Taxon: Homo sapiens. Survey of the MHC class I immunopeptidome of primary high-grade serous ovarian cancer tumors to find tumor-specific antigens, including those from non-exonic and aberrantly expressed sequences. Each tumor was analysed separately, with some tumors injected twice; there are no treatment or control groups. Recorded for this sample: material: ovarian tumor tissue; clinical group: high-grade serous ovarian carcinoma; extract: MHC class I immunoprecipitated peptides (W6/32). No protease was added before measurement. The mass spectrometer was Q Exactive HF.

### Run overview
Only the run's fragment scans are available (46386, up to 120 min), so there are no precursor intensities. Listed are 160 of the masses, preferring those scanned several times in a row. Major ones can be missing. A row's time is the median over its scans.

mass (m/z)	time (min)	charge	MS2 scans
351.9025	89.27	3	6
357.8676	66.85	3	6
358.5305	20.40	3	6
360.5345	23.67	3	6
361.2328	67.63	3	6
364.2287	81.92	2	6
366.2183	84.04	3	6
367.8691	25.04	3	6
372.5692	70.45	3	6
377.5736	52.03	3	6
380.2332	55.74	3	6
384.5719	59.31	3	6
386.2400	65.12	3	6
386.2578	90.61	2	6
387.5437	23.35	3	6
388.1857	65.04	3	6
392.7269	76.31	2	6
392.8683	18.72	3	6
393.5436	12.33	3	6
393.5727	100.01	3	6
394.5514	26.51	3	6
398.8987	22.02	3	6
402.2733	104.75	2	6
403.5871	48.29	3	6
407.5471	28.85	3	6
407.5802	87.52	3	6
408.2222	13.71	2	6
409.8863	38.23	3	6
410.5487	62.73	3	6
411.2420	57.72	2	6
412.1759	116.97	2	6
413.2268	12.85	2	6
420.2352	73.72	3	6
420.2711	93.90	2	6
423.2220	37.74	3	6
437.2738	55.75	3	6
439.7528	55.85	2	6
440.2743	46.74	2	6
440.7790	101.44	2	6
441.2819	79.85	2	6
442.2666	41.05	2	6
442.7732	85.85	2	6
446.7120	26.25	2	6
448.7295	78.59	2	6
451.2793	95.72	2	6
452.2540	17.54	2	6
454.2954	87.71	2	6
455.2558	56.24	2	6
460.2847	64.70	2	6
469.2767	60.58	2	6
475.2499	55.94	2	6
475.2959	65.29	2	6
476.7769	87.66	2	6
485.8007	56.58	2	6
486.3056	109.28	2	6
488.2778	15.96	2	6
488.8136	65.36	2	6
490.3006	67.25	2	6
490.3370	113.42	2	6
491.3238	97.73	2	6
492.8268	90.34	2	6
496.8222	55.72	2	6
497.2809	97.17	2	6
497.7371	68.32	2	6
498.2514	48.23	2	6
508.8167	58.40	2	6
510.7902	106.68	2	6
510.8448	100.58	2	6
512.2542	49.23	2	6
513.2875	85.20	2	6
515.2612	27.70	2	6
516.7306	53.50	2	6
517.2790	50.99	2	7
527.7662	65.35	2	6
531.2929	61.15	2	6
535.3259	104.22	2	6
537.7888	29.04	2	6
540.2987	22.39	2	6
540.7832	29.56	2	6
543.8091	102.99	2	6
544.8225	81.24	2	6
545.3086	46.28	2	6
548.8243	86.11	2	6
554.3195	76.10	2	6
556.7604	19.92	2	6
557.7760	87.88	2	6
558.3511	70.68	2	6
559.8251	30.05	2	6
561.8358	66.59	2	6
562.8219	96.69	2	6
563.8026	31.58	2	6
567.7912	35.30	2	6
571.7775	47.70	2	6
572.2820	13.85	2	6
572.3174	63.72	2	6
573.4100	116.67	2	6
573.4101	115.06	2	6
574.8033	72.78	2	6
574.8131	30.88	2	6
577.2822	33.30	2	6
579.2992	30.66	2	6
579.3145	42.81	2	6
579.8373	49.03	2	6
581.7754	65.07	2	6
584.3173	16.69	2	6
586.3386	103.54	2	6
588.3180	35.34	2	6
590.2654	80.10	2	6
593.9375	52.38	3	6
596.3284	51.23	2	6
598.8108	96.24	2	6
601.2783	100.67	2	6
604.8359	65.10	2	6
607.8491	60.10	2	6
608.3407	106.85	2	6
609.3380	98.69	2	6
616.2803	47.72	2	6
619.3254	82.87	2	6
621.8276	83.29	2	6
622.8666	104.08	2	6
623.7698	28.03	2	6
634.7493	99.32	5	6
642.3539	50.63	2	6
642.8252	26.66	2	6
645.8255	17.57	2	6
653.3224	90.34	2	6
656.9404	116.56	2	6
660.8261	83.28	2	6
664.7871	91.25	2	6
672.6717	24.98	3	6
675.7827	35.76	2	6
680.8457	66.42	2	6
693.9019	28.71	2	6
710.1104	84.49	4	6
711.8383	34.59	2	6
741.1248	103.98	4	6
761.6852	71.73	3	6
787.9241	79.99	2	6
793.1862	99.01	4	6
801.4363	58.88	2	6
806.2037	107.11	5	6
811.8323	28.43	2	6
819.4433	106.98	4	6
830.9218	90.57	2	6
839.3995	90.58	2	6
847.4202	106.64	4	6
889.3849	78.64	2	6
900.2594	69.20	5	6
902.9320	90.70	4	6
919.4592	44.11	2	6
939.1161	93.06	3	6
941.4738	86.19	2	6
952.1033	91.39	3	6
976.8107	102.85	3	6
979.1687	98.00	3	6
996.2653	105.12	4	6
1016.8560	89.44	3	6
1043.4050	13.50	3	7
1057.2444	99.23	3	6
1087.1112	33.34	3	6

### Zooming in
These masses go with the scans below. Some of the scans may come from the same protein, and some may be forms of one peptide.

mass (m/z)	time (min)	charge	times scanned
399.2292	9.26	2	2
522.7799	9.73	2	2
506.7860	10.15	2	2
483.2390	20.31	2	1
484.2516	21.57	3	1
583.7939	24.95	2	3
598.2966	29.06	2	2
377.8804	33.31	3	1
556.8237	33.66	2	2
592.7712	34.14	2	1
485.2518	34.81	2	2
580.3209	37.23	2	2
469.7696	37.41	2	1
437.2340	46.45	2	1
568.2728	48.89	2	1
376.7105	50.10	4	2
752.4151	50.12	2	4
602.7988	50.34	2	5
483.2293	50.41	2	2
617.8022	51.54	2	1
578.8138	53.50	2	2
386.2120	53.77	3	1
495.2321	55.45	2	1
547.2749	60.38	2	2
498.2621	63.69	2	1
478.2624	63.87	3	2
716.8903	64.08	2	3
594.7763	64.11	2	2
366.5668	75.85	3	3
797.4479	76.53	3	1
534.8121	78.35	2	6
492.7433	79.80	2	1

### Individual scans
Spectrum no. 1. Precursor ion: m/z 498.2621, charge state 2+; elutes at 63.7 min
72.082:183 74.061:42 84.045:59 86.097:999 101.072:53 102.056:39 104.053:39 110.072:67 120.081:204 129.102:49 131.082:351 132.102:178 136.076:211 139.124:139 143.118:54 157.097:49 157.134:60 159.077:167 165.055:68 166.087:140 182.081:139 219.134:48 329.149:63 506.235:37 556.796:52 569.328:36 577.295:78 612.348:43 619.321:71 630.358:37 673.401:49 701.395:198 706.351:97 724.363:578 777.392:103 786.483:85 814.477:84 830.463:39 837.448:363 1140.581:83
Sequence: SAIFRSDSL
Probability correct: 99%
Explained peaks: imm. L/I = 86.097, imm. F = 120.081, a2 = 131.082, y1 = 132.102, b2 = 159.077, y2 = 219.134, internal FRSD = 506.235, y5 = 577.295, y6-H2O = 706.351, y6 = 724.363, b7 = 777.392, y7 = 837.448

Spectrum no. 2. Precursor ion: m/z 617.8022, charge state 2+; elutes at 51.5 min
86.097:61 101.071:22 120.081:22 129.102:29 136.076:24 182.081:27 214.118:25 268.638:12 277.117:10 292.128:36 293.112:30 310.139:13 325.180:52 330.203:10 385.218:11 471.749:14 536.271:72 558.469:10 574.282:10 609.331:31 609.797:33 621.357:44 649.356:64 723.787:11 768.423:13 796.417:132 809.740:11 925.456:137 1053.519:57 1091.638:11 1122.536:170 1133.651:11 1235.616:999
Sequence: RQNHLFEQY
Probability correct: 99%
Explained peaks: imm. L/I = 86.097, imm. Q = 101.071, imm. F = 120.081, imm. Y = 136.076, y1 = 182.081, b4++ = 268.638, y2-H2O = 292.128, y2-NH3 = 293.112, y2 = 310.139, b5++ = 325.180, b4 = 536.271, a5 = 621.357, b5 = 649.356, a6 = 768.423, b6 = 796.417, b7 = 925.456, b8 = 1053.519

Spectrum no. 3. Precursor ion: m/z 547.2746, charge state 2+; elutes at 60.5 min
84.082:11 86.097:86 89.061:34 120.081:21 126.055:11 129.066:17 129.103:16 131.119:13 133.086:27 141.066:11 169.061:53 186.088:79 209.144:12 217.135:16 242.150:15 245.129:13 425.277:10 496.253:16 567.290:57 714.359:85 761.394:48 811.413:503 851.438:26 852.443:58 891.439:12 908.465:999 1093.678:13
Sequence: GQPPFASRSF
Probability correct: 99%
Explained peaks: imm. F = 120.081, b2-NH3 = 169.061, b2 = 186.088, internal PF-CO = 217.135, internal PF = 245.129, y4 = 496.253, y5 = 567.290, y6 = 714.359, y7 = 811.413, y8-NH3 = 891.439, y8 = 908.465

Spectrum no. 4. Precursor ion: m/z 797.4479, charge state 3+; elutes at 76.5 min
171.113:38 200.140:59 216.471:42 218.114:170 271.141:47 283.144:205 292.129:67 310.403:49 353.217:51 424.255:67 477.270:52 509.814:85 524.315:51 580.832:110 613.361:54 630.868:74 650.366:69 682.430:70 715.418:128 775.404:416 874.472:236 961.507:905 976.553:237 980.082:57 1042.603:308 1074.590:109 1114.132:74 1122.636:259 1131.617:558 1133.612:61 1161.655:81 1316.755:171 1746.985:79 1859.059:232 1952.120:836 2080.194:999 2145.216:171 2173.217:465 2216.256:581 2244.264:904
Sequence: FYKGIRPAINVGLSVSRVGSAAQ
Probability correct: 99%
Explained peaks: internal GI = 171.113, y2 = 218.114, y3-H2O = 271.141, a2 = 283.144, b10++ = 580.832, b12-NH3++ = 650.366, b13++ = 715.418, y8 = 775.404, y9 = 874.472, y10 = 961.507, y20++ = 976.553, b20-H2O++ = 1042.603, y11 = 1074.590, b22-NH3++ = 1114.132, b22++ = 1122.636, y12 = 1131.617, b12 = 1316.755, b17 = 1859.059, y20 = 1952.120, y21 = 2080.194, a21 = 2145.216, b21 = 2173.217, a22 = 2216.256, b22 = 2244.264

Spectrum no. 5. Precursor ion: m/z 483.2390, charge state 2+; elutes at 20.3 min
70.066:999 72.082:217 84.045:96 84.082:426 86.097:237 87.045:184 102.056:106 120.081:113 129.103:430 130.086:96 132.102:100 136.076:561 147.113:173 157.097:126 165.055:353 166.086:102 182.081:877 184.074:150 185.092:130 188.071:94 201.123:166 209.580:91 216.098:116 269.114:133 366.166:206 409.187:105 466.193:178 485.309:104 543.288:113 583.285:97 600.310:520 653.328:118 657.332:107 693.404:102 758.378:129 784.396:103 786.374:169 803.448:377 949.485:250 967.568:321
Sequence: KSQQAGPSY
Probability correct: 99%
Explained peaks: imm. P = 70.066, imm. Q-NH3 = 84.045, imm. K-NH3 = 84.082, imm. Y = 136.076, y1 = 182.081, y2 = 269.114, y3 = 366.166, b5 = 543.288, b6-NH3 = 583.285, b6 = 600.310, b8 = 784.396

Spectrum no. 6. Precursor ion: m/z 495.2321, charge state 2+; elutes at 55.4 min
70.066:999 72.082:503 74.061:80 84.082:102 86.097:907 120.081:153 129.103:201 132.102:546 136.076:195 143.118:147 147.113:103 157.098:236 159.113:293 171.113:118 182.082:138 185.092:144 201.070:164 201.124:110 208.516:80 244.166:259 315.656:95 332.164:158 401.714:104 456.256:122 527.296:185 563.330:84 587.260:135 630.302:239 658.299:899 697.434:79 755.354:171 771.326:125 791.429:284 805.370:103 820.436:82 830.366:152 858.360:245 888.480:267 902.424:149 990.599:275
Sequence: SPMRDAPCL
Probability correct: 99%
Explained peaks: imm. P = 70.066, imm. L/I = 86.097, y1 = 132.102, a2 = 157.098, b2 = 185.092, internal PC = 201.070, y3 = 332.164, b5 = 587.260, a6 = 630.302, b6 = 658.299, b7 = 755.354, y7 = 805.370, a8 = 830.366, b8 = 858.360, y8 = 902.424

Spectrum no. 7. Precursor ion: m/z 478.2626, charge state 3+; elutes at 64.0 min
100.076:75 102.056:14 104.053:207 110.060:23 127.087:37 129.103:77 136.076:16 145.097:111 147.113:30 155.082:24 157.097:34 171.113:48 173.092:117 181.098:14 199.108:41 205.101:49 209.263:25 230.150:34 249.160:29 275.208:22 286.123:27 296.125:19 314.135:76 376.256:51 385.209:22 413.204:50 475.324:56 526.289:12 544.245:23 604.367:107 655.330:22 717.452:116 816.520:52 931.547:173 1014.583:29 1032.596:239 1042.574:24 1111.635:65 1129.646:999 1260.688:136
Sequence: ATMPTDVLEVTKK
Probability correct: 99%
Explained peaks: imm. E = 102.056, imm. M = 104.053, y1-H2O = 129.103, a2 = 145.097, y1 = 147.113, b2-H2O = 155.082, internal PT-CO = 171.113, b2 = 173.092, internal PT-H2O = 181.098, internal PT = 199.108, internal TK = 230.150, y2 = 275.208, b3-H2O = 286.123, internal PTD-H2O = 296.125, internal PTD = 314.135, y3 = 376.256, internal PTDV = 413.204, y4 = 475.324, internal PTDVL = 526.289, y5 = 604.367, internal PTDVLE = 655.330, y6 = 717.452, y7 = 816.520, y8 = 931.547, y9-H2O = 1014.583, y9 = 1032.596, y10-H2O = 1111.635, y10 = 1129.646, y11 = 1260.688

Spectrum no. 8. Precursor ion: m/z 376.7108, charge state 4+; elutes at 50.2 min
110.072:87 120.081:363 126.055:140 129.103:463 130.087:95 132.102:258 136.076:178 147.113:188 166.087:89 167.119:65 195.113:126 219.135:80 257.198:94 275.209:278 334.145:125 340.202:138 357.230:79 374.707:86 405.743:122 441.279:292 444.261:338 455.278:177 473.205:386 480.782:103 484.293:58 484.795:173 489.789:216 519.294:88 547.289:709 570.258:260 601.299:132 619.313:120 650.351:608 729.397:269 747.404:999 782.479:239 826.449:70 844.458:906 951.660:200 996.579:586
Sequence: KVFDGIPPPYDKK
Probability correct: 99%
Explained peaks: imm. F = 120.081, y1-H2O = 129.103, y1-NH3 = 130.087, imm. Y = 136.076, y1 = 147.113, internal PP-CO = 167.119, internal PP = 195.113, y2-H2O = 257.198, y2 = 275.209, b3-H2O = 357.230, internal PPYD = 473.205, a5 = 519.294, b5 = 547.289, internal PPPYD = 570.258, internal PPYDK = 601.299, y5 = 650.351, y6-H2O = 729.397, y6 = 747.404, y7-H2O = 826.449, y7 = 844.458

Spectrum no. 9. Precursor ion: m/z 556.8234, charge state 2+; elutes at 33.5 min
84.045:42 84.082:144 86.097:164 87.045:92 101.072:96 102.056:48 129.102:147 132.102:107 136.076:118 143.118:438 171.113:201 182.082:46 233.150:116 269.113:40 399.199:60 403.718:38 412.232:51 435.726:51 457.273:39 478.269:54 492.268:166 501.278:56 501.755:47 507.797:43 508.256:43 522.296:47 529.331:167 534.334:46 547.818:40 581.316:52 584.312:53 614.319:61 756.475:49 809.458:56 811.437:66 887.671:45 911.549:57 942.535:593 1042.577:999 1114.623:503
Sequence: AVDAARPKATL
Probability correct: 85%
Explained peaks: imm. K-NH3 = 84.082, imm. L/I = 86.097, y1 = 132.102, a2 = 143.118, b2 = 171.113, y2 = 233.150, y5 = 529.331, parent-H2O++ = 547.818, b6 = 584.312, y7 = 756.475, b8 = 809.458, y9 = 942.535

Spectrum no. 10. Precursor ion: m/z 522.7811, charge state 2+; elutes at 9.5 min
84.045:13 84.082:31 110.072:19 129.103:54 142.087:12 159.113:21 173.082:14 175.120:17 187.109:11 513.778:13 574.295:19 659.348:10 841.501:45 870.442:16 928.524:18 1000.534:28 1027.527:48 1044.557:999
Sequence: SVQRSTPNR
Probability correct: 90%
Explained peaks: imm. Q-NH3 = 84.045, a2 = 159.113, y1 = 175.120, b2 = 187.109, parent-H2O++ = 513.778, y5 = 574.295, b6 = 659.348, b8 = 870.442, parent = 1044.557

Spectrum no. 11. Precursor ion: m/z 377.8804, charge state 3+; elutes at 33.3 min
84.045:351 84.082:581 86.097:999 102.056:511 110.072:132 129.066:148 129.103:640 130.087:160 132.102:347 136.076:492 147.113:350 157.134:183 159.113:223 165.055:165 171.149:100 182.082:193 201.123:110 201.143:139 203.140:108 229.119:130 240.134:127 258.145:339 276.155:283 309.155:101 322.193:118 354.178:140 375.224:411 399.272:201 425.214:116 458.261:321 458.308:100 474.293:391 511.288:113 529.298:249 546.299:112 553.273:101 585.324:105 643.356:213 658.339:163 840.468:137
Sequence: KTLDAEVVEK
Probability correct: 99%
Explained peaks: imm. E-H2O = 84.045, imm. K-NH3 = 84.082, imm. L/I = 86.097, imm. E = 102.056, y1-H2O = 129.103, y1-NH3 = 130.087, y1 = 147.113, y2-H2O = 258.145, y2 = 276.155, y3 = 375.224, b4 = 458.261, y4 = 474.293, b5-H2O = 511.288, b5 = 529.298, y5-H2O = 585.324, b6 = 658.339

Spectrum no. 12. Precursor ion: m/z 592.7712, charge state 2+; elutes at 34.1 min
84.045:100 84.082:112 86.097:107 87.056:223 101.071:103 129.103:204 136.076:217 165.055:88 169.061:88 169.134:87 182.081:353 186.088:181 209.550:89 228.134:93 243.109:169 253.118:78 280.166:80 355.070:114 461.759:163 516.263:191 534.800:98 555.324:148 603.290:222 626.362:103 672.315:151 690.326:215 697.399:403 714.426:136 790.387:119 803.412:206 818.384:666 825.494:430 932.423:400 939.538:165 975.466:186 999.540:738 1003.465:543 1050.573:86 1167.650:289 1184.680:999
Sequence: RIMDSSQNAY
Probability correct: 99%
Explained peaks: imm. Q-NH3 = 84.045, imm. L/I = 86.097, imm. N = 87.056, imm. Q = 101.071, imm. Y = 136.076, y1 = 182.081, y2 = 253.118, b4 = 516.263, b5 = 603.290, b6-H2O = 672.315, b6 = 690.326, a7 = 790.387, b7 = 818.384, b8 = 932.423, a9 = 975.466, b9 = 1003.465

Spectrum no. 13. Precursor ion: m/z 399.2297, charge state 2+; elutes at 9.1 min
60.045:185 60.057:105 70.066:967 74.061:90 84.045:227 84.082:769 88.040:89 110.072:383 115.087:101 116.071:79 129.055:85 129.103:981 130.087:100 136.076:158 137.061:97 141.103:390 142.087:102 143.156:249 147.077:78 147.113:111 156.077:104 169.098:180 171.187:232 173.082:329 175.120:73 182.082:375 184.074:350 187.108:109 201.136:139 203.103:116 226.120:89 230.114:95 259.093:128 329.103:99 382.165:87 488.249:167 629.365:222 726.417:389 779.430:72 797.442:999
Sequence: APGSVKAPA
Probability correct: 40%
Other contenders: APGKKEAP 15%
Explained peaks for the leading candidate: imm. S = 60.045, imm. P = 70.066, imm. K-NH3 = 84.082, a2 = 141.103, b2 = 169.098, y2 = 187.108, b3 = 226.120, y7 = 629.365, y8 = 726.417

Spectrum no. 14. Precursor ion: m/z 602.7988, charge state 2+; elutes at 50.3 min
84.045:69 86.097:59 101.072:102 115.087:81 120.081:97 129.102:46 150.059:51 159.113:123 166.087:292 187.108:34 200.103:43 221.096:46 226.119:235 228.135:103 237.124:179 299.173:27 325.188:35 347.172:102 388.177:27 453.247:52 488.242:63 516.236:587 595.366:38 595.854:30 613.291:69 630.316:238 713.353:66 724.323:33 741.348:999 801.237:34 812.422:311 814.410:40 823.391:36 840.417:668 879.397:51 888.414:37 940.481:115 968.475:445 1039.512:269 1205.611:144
Sequence: RQCQPQVQAF
Probability correct: 99%
Explained peaks: imm. Q-NH3 = 84.045, imm. Q = 101.072, imm. F = 120.081, y1 = 166.087, internal QA = 200.103, internal QP = 226.119, internal QV = 228.135, y2 = 237.124, internal VQA = 299.173, internal PQV = 325.188, y3-H2O = 347.172, b3 = 388.177, internal QPQV = 453.247, a4 = 488.242, b4 = 516.236, b5 = 613.291, a6 = 713.353, b6-NH3 = 724.323, b6 = 741.348, a7 = 812.422, b7-NH3 = 823.391, b7 = 840.417, a8 = 940.481, b8 = 968.475, b9 = 1039.512

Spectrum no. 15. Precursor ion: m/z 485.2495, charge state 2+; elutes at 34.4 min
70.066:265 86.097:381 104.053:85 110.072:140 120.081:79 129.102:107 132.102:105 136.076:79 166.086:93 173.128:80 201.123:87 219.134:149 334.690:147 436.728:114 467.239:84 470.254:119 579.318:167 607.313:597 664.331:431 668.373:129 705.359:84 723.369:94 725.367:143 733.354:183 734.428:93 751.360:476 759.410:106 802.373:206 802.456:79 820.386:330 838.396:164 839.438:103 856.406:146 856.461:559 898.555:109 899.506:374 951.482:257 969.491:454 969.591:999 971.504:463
Sequence: RPCLHGSSL
Probability correct: 99%
Explained peaks: imm. P = 70.066, imm. L/I = 86.097, imm. H = 110.072, y1 = 132.102, y2-H2O = 201.123, y2 = 219.134, b4 = 470.254, a5 = 579.318, b5 = 607.313, b6 = 664.331, a7 = 723.369, b7-H2O = 733.354, b7 = 751.360, b8-H2O = 820.386, b8 = 838.396, parent = 969.491

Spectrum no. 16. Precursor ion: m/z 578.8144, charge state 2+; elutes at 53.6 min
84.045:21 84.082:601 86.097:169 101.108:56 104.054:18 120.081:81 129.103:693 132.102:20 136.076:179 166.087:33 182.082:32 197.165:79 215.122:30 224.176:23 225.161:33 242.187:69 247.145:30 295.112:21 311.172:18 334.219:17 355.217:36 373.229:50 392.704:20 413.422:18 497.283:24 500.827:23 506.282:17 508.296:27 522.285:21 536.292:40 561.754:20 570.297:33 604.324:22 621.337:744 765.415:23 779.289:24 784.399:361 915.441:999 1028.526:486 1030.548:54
Sequence: KLMYPVSRY
Probability correct: 99%
Explained peaks: imm. K-NH3 = 84.082, imm. L/I = 86.097, a1 = 101.108, imm. M = 104.054, imm. Y = 136.076, y1 = 182.082, b2-H2O = 224.176, b2-NH3 = 225.161, b2 = 242.187, internal MY = 295.112, y5++ = 311.172, b3-H2O = 355.217, b3 = 373.229, y6++ = 392.704, a4 = 508.296, b4 = 536.292, parent-NH3++ = 570.297, y5 = 621.337, y6 = 784.399, y7 = 915.441, y8 = 1028.526

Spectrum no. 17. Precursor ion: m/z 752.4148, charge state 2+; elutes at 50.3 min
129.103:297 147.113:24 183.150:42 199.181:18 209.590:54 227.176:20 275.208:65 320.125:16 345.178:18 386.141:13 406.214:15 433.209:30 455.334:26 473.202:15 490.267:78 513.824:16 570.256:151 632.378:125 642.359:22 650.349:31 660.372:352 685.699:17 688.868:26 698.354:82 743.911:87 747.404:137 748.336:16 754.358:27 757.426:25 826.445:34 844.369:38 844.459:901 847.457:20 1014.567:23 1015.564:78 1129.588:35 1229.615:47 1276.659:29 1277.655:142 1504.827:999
The same neutral mass as scan 8, in a different charge state and at about the same time. Shared peaks include scan 8's y1, y2, y5, y6 and y7.
Sequence: KVFDGIPPPYDKK
Probability correct: 99%
Explained peaks: y1-H2O = 129.103, y1 = 147.113, y2 = 275.208, internal FDG = 320.125, internal FDGI = 433.209, internal PPYD = 473.202, b4 = 490.267, internal PPPYD = 570.256, a6 = 632.378, b6-H2O = 642.359, y5 = 650.349, b6 = 660.372, internal PPPYDK = 698.354, y6 = 747.404, b7 = 757.426, y7-H2O = 826.445, y7 = 844.459, y9 = 1014.567, y10 = 1129.588, b11 = 1229.615, y11 = 1276.659

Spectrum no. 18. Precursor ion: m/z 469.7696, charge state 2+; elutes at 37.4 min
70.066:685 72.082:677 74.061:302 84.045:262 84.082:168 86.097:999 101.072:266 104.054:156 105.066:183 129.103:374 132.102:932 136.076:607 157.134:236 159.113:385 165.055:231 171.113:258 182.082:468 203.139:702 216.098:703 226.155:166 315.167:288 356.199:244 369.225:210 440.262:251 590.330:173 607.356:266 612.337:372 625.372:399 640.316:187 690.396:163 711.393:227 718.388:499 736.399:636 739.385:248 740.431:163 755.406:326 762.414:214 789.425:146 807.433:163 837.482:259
Sequence: TPKPPSQAL
Probability correct: 99%
Explained peaks: imm. P = 70.066, a1 = 74.061, imm. Q-NH3 = 84.045, imm. K-NH3 = 84.082, imm. L/I = 86.097, imm. Q = 101.072, y1 = 132.102, a2 = 171.113, y2 = 203.139, internal SQ = 216.098, internal PK = 226.155, b6-H2O = 590.330, y6 = 612.337, b7-H2O = 718.388, b7 = 736.399, y7 = 740.431, b8-H2O = 789.425, b8 = 807.433, y8 = 837.482

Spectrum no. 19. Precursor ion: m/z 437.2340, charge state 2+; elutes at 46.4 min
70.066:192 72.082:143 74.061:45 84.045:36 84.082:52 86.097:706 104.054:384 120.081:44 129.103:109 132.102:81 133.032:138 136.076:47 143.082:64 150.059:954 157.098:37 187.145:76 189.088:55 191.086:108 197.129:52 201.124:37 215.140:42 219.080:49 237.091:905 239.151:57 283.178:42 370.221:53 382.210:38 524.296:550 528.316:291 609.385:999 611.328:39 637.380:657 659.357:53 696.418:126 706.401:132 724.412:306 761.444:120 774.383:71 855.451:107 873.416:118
Sequence: VRGGPGLSM
Probability correct: 99%
Explained peaks: imm. P = 70.066, imm. V = 72.082, imm. L/I = 86.097, imm. M = 104.054, y1 = 150.059, internal LS = 201.124, y2-H2O = 219.080, y2 = 237.091, b2-NH3 = 239.151, b4 = 370.221, b6 = 524.296, a7 = 609.385, b7 = 637.380, a8 = 696.418, b8-H2O = 706.401, b8 = 724.412

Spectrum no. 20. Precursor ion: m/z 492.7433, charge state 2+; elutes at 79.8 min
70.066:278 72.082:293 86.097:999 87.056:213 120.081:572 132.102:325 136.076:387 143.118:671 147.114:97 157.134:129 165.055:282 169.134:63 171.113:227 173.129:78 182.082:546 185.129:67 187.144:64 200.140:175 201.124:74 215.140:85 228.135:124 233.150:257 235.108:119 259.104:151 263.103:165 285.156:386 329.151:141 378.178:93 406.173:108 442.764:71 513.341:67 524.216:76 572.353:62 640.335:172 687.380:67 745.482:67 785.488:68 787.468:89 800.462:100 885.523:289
Sequence: GINISGNFY
Probability correct: 90%
Explained peaks: imm. L/I = 86.097, imm. N = 87.056, imm. F = 120.081, imm. Y = 136.076, a2 = 143.118, b2 = 171.113, internal IS-CO = 173.129, y1 = 182.082, internal IN-CO = 200.140, internal IS = 201.124, internal IN = 228.135, internal SGN = 259.104, b3 = 285.156, y2 = 329.151, internal SGNF = 406.173

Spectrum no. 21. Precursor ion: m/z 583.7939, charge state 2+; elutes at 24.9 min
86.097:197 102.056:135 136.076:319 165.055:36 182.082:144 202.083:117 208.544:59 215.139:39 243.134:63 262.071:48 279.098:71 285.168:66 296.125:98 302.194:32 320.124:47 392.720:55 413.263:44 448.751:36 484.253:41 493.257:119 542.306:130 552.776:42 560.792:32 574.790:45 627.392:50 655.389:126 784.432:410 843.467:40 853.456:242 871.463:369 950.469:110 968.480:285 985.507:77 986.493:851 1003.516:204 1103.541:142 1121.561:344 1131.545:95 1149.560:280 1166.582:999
Sequence: RQKELESNY
Probability correct: 99%
Explained peaks: imm. L/I = 86.097, imm. E = 102.056, imm. Y = 136.076, y1 = 182.082, internal SN = 202.083, internal EL-CO = 215.139, internal EL = 243.134, y2-NH3 = 279.098, b2 = 285.168, y2 = 296.125, b6++ = 392.720, b3 = 413.263, b8-H2O++ = 484.253, b8++ = 493.257, b4 = 542.306, parent-H2O++ = 574.790, a5 = 627.392, b5 = 655.389, b6 = 784.432, a7 = 843.467, b7-H2O = 853.456, b7 = 871.463, b8-NH3 = 968.480, b8 = 985.507, parent = 1166.582

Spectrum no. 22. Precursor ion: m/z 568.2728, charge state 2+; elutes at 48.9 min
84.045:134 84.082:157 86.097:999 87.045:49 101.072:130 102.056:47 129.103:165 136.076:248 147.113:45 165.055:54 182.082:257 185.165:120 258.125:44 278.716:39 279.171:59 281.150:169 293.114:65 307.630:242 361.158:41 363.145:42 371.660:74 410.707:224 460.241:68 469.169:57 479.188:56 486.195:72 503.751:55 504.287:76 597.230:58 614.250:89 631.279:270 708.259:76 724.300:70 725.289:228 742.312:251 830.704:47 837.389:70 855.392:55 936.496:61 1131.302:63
Sequence: QQNDQQLVY
Probability correct: 99%
Explained peaks: imm. Q-NH3 = 84.045, imm. L/I = 86.097, a1 = 101.072, imm. Y = 136.076, y1 = 182.082, y2 = 281.150, b4-NH3 = 469.169, b4 = 486.195, b5-NH3 = 597.230, b5 = 614.250, b6-H2O = 724.300, b6-NH3 = 725.289, b6 = 742.312, b7-H2O = 837.389, b7 = 855.392

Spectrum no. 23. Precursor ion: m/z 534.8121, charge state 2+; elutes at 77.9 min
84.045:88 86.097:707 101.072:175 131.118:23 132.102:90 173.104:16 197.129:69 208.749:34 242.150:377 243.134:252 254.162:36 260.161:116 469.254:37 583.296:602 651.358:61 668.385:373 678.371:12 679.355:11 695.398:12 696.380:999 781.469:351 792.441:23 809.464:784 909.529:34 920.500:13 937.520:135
Sequence: RPSQNLLQL
Probability correct: 99%
Explained peaks: imm. Q-NH3 = 84.045, imm. L/I = 86.097, imm. Q = 101.072, y1 = 132.102, y2-H2O = 242.150, y2-NH3 = 243.134, b2 = 254.162, y2 = 260.161, b4 = 469.254, b5 = 583.296, a6 = 668.385, b6-H2O = 678.371, b6-NH3 = 679.355, b6 = 696.380, a7 = 781.469, b7-NH3 = 792.441, b7 = 809.464, a8 = 909.529, b8-NH3 = 920.500, b8 = 937.520

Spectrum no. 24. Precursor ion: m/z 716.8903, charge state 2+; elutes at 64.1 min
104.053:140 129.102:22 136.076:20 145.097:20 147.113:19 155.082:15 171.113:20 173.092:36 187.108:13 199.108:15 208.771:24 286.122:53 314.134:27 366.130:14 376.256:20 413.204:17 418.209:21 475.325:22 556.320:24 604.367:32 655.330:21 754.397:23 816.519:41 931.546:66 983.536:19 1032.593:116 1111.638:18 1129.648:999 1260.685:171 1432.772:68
Same neutral mass as scan 7, at another charge and at about the same time. The peaks in common include scan 7's y3, y4, y5, y7, y8, y9, y10 and y11.
Sequence: ATMPTDVLEVTKK
Probability correct: 99%
Explained peaks: imm. M = 104.053, y1-H2O = 129.102, a2 = 145.097, y1 = 147.113, b2-H2O = 155.082, internal PT-CO = 171.113, b2 = 173.092, internal PT = 199.108, b3-H2O = 286.122, internal PTD = 314.134, y3 = 376.256, internal PTDV = 413.204, y4 = 475.325, y10-H2O++ = 556.320, y5 = 604.367, internal PTDVLE = 655.330, y7 = 816.519, y8 = 931.546, y9 = 1032.593, y10-H2O = 1111.638, y10 = 1129.648, y11 = 1260.685, parent = 1432.772

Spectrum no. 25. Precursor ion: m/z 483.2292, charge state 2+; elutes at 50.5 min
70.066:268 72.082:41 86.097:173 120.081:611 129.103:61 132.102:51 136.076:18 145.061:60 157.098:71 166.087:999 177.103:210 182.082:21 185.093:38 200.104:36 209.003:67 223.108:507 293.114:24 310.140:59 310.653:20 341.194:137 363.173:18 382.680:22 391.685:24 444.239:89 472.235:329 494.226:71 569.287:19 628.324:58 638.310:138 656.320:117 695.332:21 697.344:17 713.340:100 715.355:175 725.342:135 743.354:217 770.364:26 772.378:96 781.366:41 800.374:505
Sequence: SPRMPSSGF
Probability correct: 99%
Explained peaks: imm. P = 70.066, imm. F = 120.081, internal SG = 145.061, a2 = 157.098, y1 = 166.087, b2 = 185.093, y2 = 223.108, y3 = 310.140, b3 = 341.194, b7-H2O++ = 363.173, b8-H2O++ = 391.685, a4 = 444.239, b4 = 472.235, y5 = 494.226, b5 = 569.287, a6 = 628.324, b6-H2O = 638.310, b6 = 656.320, a7 = 715.355, b7-H2O = 725.342, b7 = 743.354, a8 = 772.378, y7 = 781.366, b8 = 800.374

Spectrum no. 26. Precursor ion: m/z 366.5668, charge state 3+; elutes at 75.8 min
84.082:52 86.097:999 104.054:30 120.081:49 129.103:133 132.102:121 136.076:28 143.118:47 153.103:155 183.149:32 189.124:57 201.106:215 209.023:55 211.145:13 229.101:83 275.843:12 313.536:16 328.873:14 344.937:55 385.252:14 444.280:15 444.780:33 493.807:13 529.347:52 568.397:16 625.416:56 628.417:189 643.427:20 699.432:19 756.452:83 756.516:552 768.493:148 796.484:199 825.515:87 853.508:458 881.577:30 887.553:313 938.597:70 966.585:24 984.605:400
Sequence: LPMKVRALGL
Probability correct: 99%
Explained peaks: imm. K-NH3 = 84.082, imm. L/I = 86.097, imm. M = 104.054, y1 = 132.102, a2 = 183.149, y2 = 189.124, internal PM-CO = 201.106, b2 = 211.145, internal PM = 229.101, y9+++ = 328.873, y8++ = 444.280, y5 = 529.347, y6 = 628.417, y7 = 756.516, a7 = 768.493, b7 = 796.484, y8 = 887.553, y9 = 984.605

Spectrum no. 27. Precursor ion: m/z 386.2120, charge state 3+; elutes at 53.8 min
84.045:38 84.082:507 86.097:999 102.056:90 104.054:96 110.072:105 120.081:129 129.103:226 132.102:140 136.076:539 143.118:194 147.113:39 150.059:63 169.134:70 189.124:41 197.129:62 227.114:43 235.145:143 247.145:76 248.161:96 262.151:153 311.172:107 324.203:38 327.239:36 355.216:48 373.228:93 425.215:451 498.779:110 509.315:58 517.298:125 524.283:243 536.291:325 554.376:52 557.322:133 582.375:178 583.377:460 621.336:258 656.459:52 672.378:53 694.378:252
The same neutral mass as scan 16, in a different charge state and at about the same time. Shared peaks include scan 16's b3, b4, y5 and y5++.
Sequence: KLMYPVSRY
Probability correct: 98%
Explained peaks: imm. K-NH3 = 84.082, imm. L/I = 86.097, imm. M = 104.054, imm. Y = 136.076, internal PV-CO = 169.134, internal PV = 197.129, y5++ = 311.172, b3-H2O = 355.216, b3 = 373.228, y3 = 425.215, y4 = 524.283, b4 = 536.291, y5 = 621.336

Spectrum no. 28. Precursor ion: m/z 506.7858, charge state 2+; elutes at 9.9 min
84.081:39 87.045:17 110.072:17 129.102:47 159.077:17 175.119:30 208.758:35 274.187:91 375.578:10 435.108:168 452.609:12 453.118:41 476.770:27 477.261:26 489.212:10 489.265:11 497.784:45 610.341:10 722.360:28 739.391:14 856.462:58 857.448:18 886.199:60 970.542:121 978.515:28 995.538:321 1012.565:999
Sequence: RPREAEVR
Probability correct: 90%
Explained peaks: y1 = 175.119, y2 = 274.187, parent-H2O++ = 497.784, b5 = 610.341, b6-NH3 = 722.360, b6 = 739.391, y7 = 856.462, parent = 1012.565

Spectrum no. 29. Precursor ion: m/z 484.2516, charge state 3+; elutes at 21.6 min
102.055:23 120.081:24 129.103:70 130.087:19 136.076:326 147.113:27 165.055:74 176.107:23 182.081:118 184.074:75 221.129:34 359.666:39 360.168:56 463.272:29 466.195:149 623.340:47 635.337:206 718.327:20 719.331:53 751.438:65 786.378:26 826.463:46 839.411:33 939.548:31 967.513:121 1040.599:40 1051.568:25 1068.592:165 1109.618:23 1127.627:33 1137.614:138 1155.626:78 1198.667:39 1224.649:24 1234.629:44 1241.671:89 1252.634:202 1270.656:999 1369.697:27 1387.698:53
Compared with scan 21, the neutral mass is about 284.16 Da heavier. Recurring here: that scan's y1. Moved by the same mass, divided by the ion's charge: scan 21's b4 to 826.463 (b6 here), b5 to 939.548 (b7 here), b6 to 1068.592 (b8 here), b7 to 1155.626 (b9 here), b8++ to 635.337 (b10++ here).
Sequence: RQRQKELESNY
Probability correct: 99%
Explained peaks: imm. E = 102.055, imm. Y = 136.076, y1 = 182.081, b10++ = 635.337, b6 = 826.463, b7 = 939.548, a8 = 1040.599, b8-NH3 = 1051.568, b8 = 1068.592, a9 = 1127.627, b9-H2O = 1137.614, b9 = 1155.626, b10-NH3 = 1252.634

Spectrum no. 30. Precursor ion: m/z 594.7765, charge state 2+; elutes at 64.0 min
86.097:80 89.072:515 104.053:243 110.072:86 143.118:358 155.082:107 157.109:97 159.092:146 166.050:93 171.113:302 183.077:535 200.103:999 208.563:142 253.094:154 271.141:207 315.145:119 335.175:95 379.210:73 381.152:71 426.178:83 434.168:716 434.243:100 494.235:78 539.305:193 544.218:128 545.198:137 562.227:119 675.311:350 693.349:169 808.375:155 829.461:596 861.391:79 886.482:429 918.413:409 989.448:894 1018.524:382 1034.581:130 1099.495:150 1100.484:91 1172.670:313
Sequence: AQAGWLQHDY
Probability correct: 99%
Explained peaks: imm. L/I = 86.097, imm. H = 110.072, imm. W = 159.092, b2-NH3 = 183.077, b2 = 200.103, internal HD = 253.094, b3 = 271.141, internal AGW = 315.145, internal LQH = 379.210, internal QHD = 381.152, y3 = 434.168, internal LQHD = 494.235, y4-H2O = 544.218, y4-NH3 = 545.198, y4 = 562.227, y5 = 675.311, y6 = 861.391, y7 = 918.413, y8 = 989.448, y9-H2O = 1099.495, y9-NH3 = 1100.484

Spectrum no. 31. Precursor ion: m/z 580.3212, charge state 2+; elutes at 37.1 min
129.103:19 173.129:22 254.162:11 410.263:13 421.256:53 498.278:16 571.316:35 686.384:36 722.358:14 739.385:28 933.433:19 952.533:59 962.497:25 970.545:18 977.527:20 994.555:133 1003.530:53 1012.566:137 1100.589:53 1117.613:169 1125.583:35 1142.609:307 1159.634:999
Compared with scan 28, this peptide measures about 147.07 Da heavier. Shared peaks include that scan's b6. Shifted by that mass: scan 28's y2 to 421.256 (y3 here), y7 to 1003.530 (y8 here).
Sequence: RPREAEVRF
Probability correct: 99%
Explained peaks: b2 = 254.162, b3 = 410.263, y3 = 421.256, parent-H2O++ = 571.316, b6-NH3 = 722.358, b6 = 739.385, b8-NH3 = 977.527, b8 = 994.555, y8 = 1003.530, parent = 1159.634

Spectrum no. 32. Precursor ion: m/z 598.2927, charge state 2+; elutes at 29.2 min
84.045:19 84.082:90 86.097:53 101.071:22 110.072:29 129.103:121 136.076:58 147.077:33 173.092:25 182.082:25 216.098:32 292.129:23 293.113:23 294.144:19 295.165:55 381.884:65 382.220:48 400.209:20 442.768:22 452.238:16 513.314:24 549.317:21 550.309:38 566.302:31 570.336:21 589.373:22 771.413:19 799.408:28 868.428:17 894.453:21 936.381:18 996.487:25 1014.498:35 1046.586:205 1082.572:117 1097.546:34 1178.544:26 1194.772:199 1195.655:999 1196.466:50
Sequence: KLQEYHSQY
Probability correct: 90%
Explained peaks: imm. E-H2O = 84.045, imm. K-NH3 = 84.082, imm. L/I = 86.097, imm. Q = 101.071, imm. H = 110.072, imm. Y = 136.076, y1 = 182.082, y2-H2O = 292.129, y2-NH3 = 293.113, b6++ = 400.209, a6 = 771.413, b6 = 799.408, b7-H2O = 868.428, y7-H2O = 936.381, b8-H2O = 996.487, b8 = 1014.498

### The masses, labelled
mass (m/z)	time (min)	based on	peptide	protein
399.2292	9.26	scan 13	APGSVKAPA (only a guess)	PLCB1, if the peptide is right
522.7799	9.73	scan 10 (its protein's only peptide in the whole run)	SVQRSTPNR	CAMSAP2 (rests on one peptide)
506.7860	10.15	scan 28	RPREAEVR	OS9
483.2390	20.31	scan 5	KSQQAGPSY	RNF111
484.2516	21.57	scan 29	RQRQKELESNY	OS9
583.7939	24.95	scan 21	RQKELESNY	OS9
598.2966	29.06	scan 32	KLQEYHSQY	PIK3R3
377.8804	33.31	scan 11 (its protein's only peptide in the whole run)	KTLDAEVVEK	NELFA (rests on one peptide)
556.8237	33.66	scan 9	AVDAARPKATL	FOXN2
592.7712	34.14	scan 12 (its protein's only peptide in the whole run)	RIMDSSQNAY	GINS3 (rests on one peptide)
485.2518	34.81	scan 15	RPCLHGSSL	RNF111
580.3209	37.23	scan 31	RPREAEVRF	OS9
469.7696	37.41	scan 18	TPKPPSQAL	PLCB1
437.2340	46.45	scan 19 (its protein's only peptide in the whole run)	VRGGPGLSM	NTN1 (rests on one peptide)
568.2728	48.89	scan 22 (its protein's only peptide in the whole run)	QQNDQQLVY	ABCA5 (rests on one peptide)
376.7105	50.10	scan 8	KVFDGIPPPYDKK	RPL13A (or a close relative)
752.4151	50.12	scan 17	KVFDGIPPPYDKK	RPL13A (or a close relative)
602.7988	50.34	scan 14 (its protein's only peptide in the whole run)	RQCQPQVQAF	COA4 (rests on one peptide)
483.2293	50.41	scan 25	SPRMPSSGF	ABRAXAS2
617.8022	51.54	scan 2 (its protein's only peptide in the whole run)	RQNHLFEQY	CARS1 (rests on one peptide)
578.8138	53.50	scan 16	KLMYPVSRY	PIK3R3
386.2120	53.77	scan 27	KLMYPVSRY	PIK3R3
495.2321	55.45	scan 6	SPMRDAPCL	OS9
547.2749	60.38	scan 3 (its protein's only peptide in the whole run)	GQPPFASRSF	ULK3 (rests on one peptide)
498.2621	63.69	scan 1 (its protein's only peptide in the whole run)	SAIFRSDSL	FAM83H (rests on one peptide)
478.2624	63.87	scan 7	ATMPTDVLEVTKK	EIF4A2
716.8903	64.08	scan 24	ATMPTDVLEVTKK	EIF4A2
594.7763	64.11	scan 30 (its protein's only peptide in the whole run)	AQAGWLQHDY	FADS2 (rests on one peptide)
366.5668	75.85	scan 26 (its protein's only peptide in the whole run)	LPMKVRALGL	MRPL4 (rests on one peptide)
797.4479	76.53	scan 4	FYKGIRPAINVGLSVSRVGSAAQ	ATP5F1A
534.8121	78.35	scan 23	RPSQNLLQL	MED25
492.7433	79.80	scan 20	GINISGNFY	RPL13A

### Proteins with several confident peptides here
- Scans 5 and 15: 2 peptides of E3 ubiquitin-protein ligase Arkadia (RNF111, Q6ZNA4). These scans cover residues 96-104 and 199-207 of its 994 residues.
- Scans 6, 21, 28, 29 and 31: 5 peptides of Protein OS-9 (OS9, Q13438). These scans cover residues 103-111, 186-194 and 637-647 of its 667 residues.
- Scans 8, 17 and 20: 2 peptides of Large ribosomal subunit protein uL13 (RPL13A, P40429). These scans cover residues 40-48 and 103-115 of its 203 residues. 1 of the peptides could also come from a close relative.
- Scans 16, 27 and 32: 2 peptides of Phosphatidylinositol 3-kinase regulatory subunit gamma (PIK3R3, Q92569). These scans cover residues 155-163 and 180-188 of its 461 residues.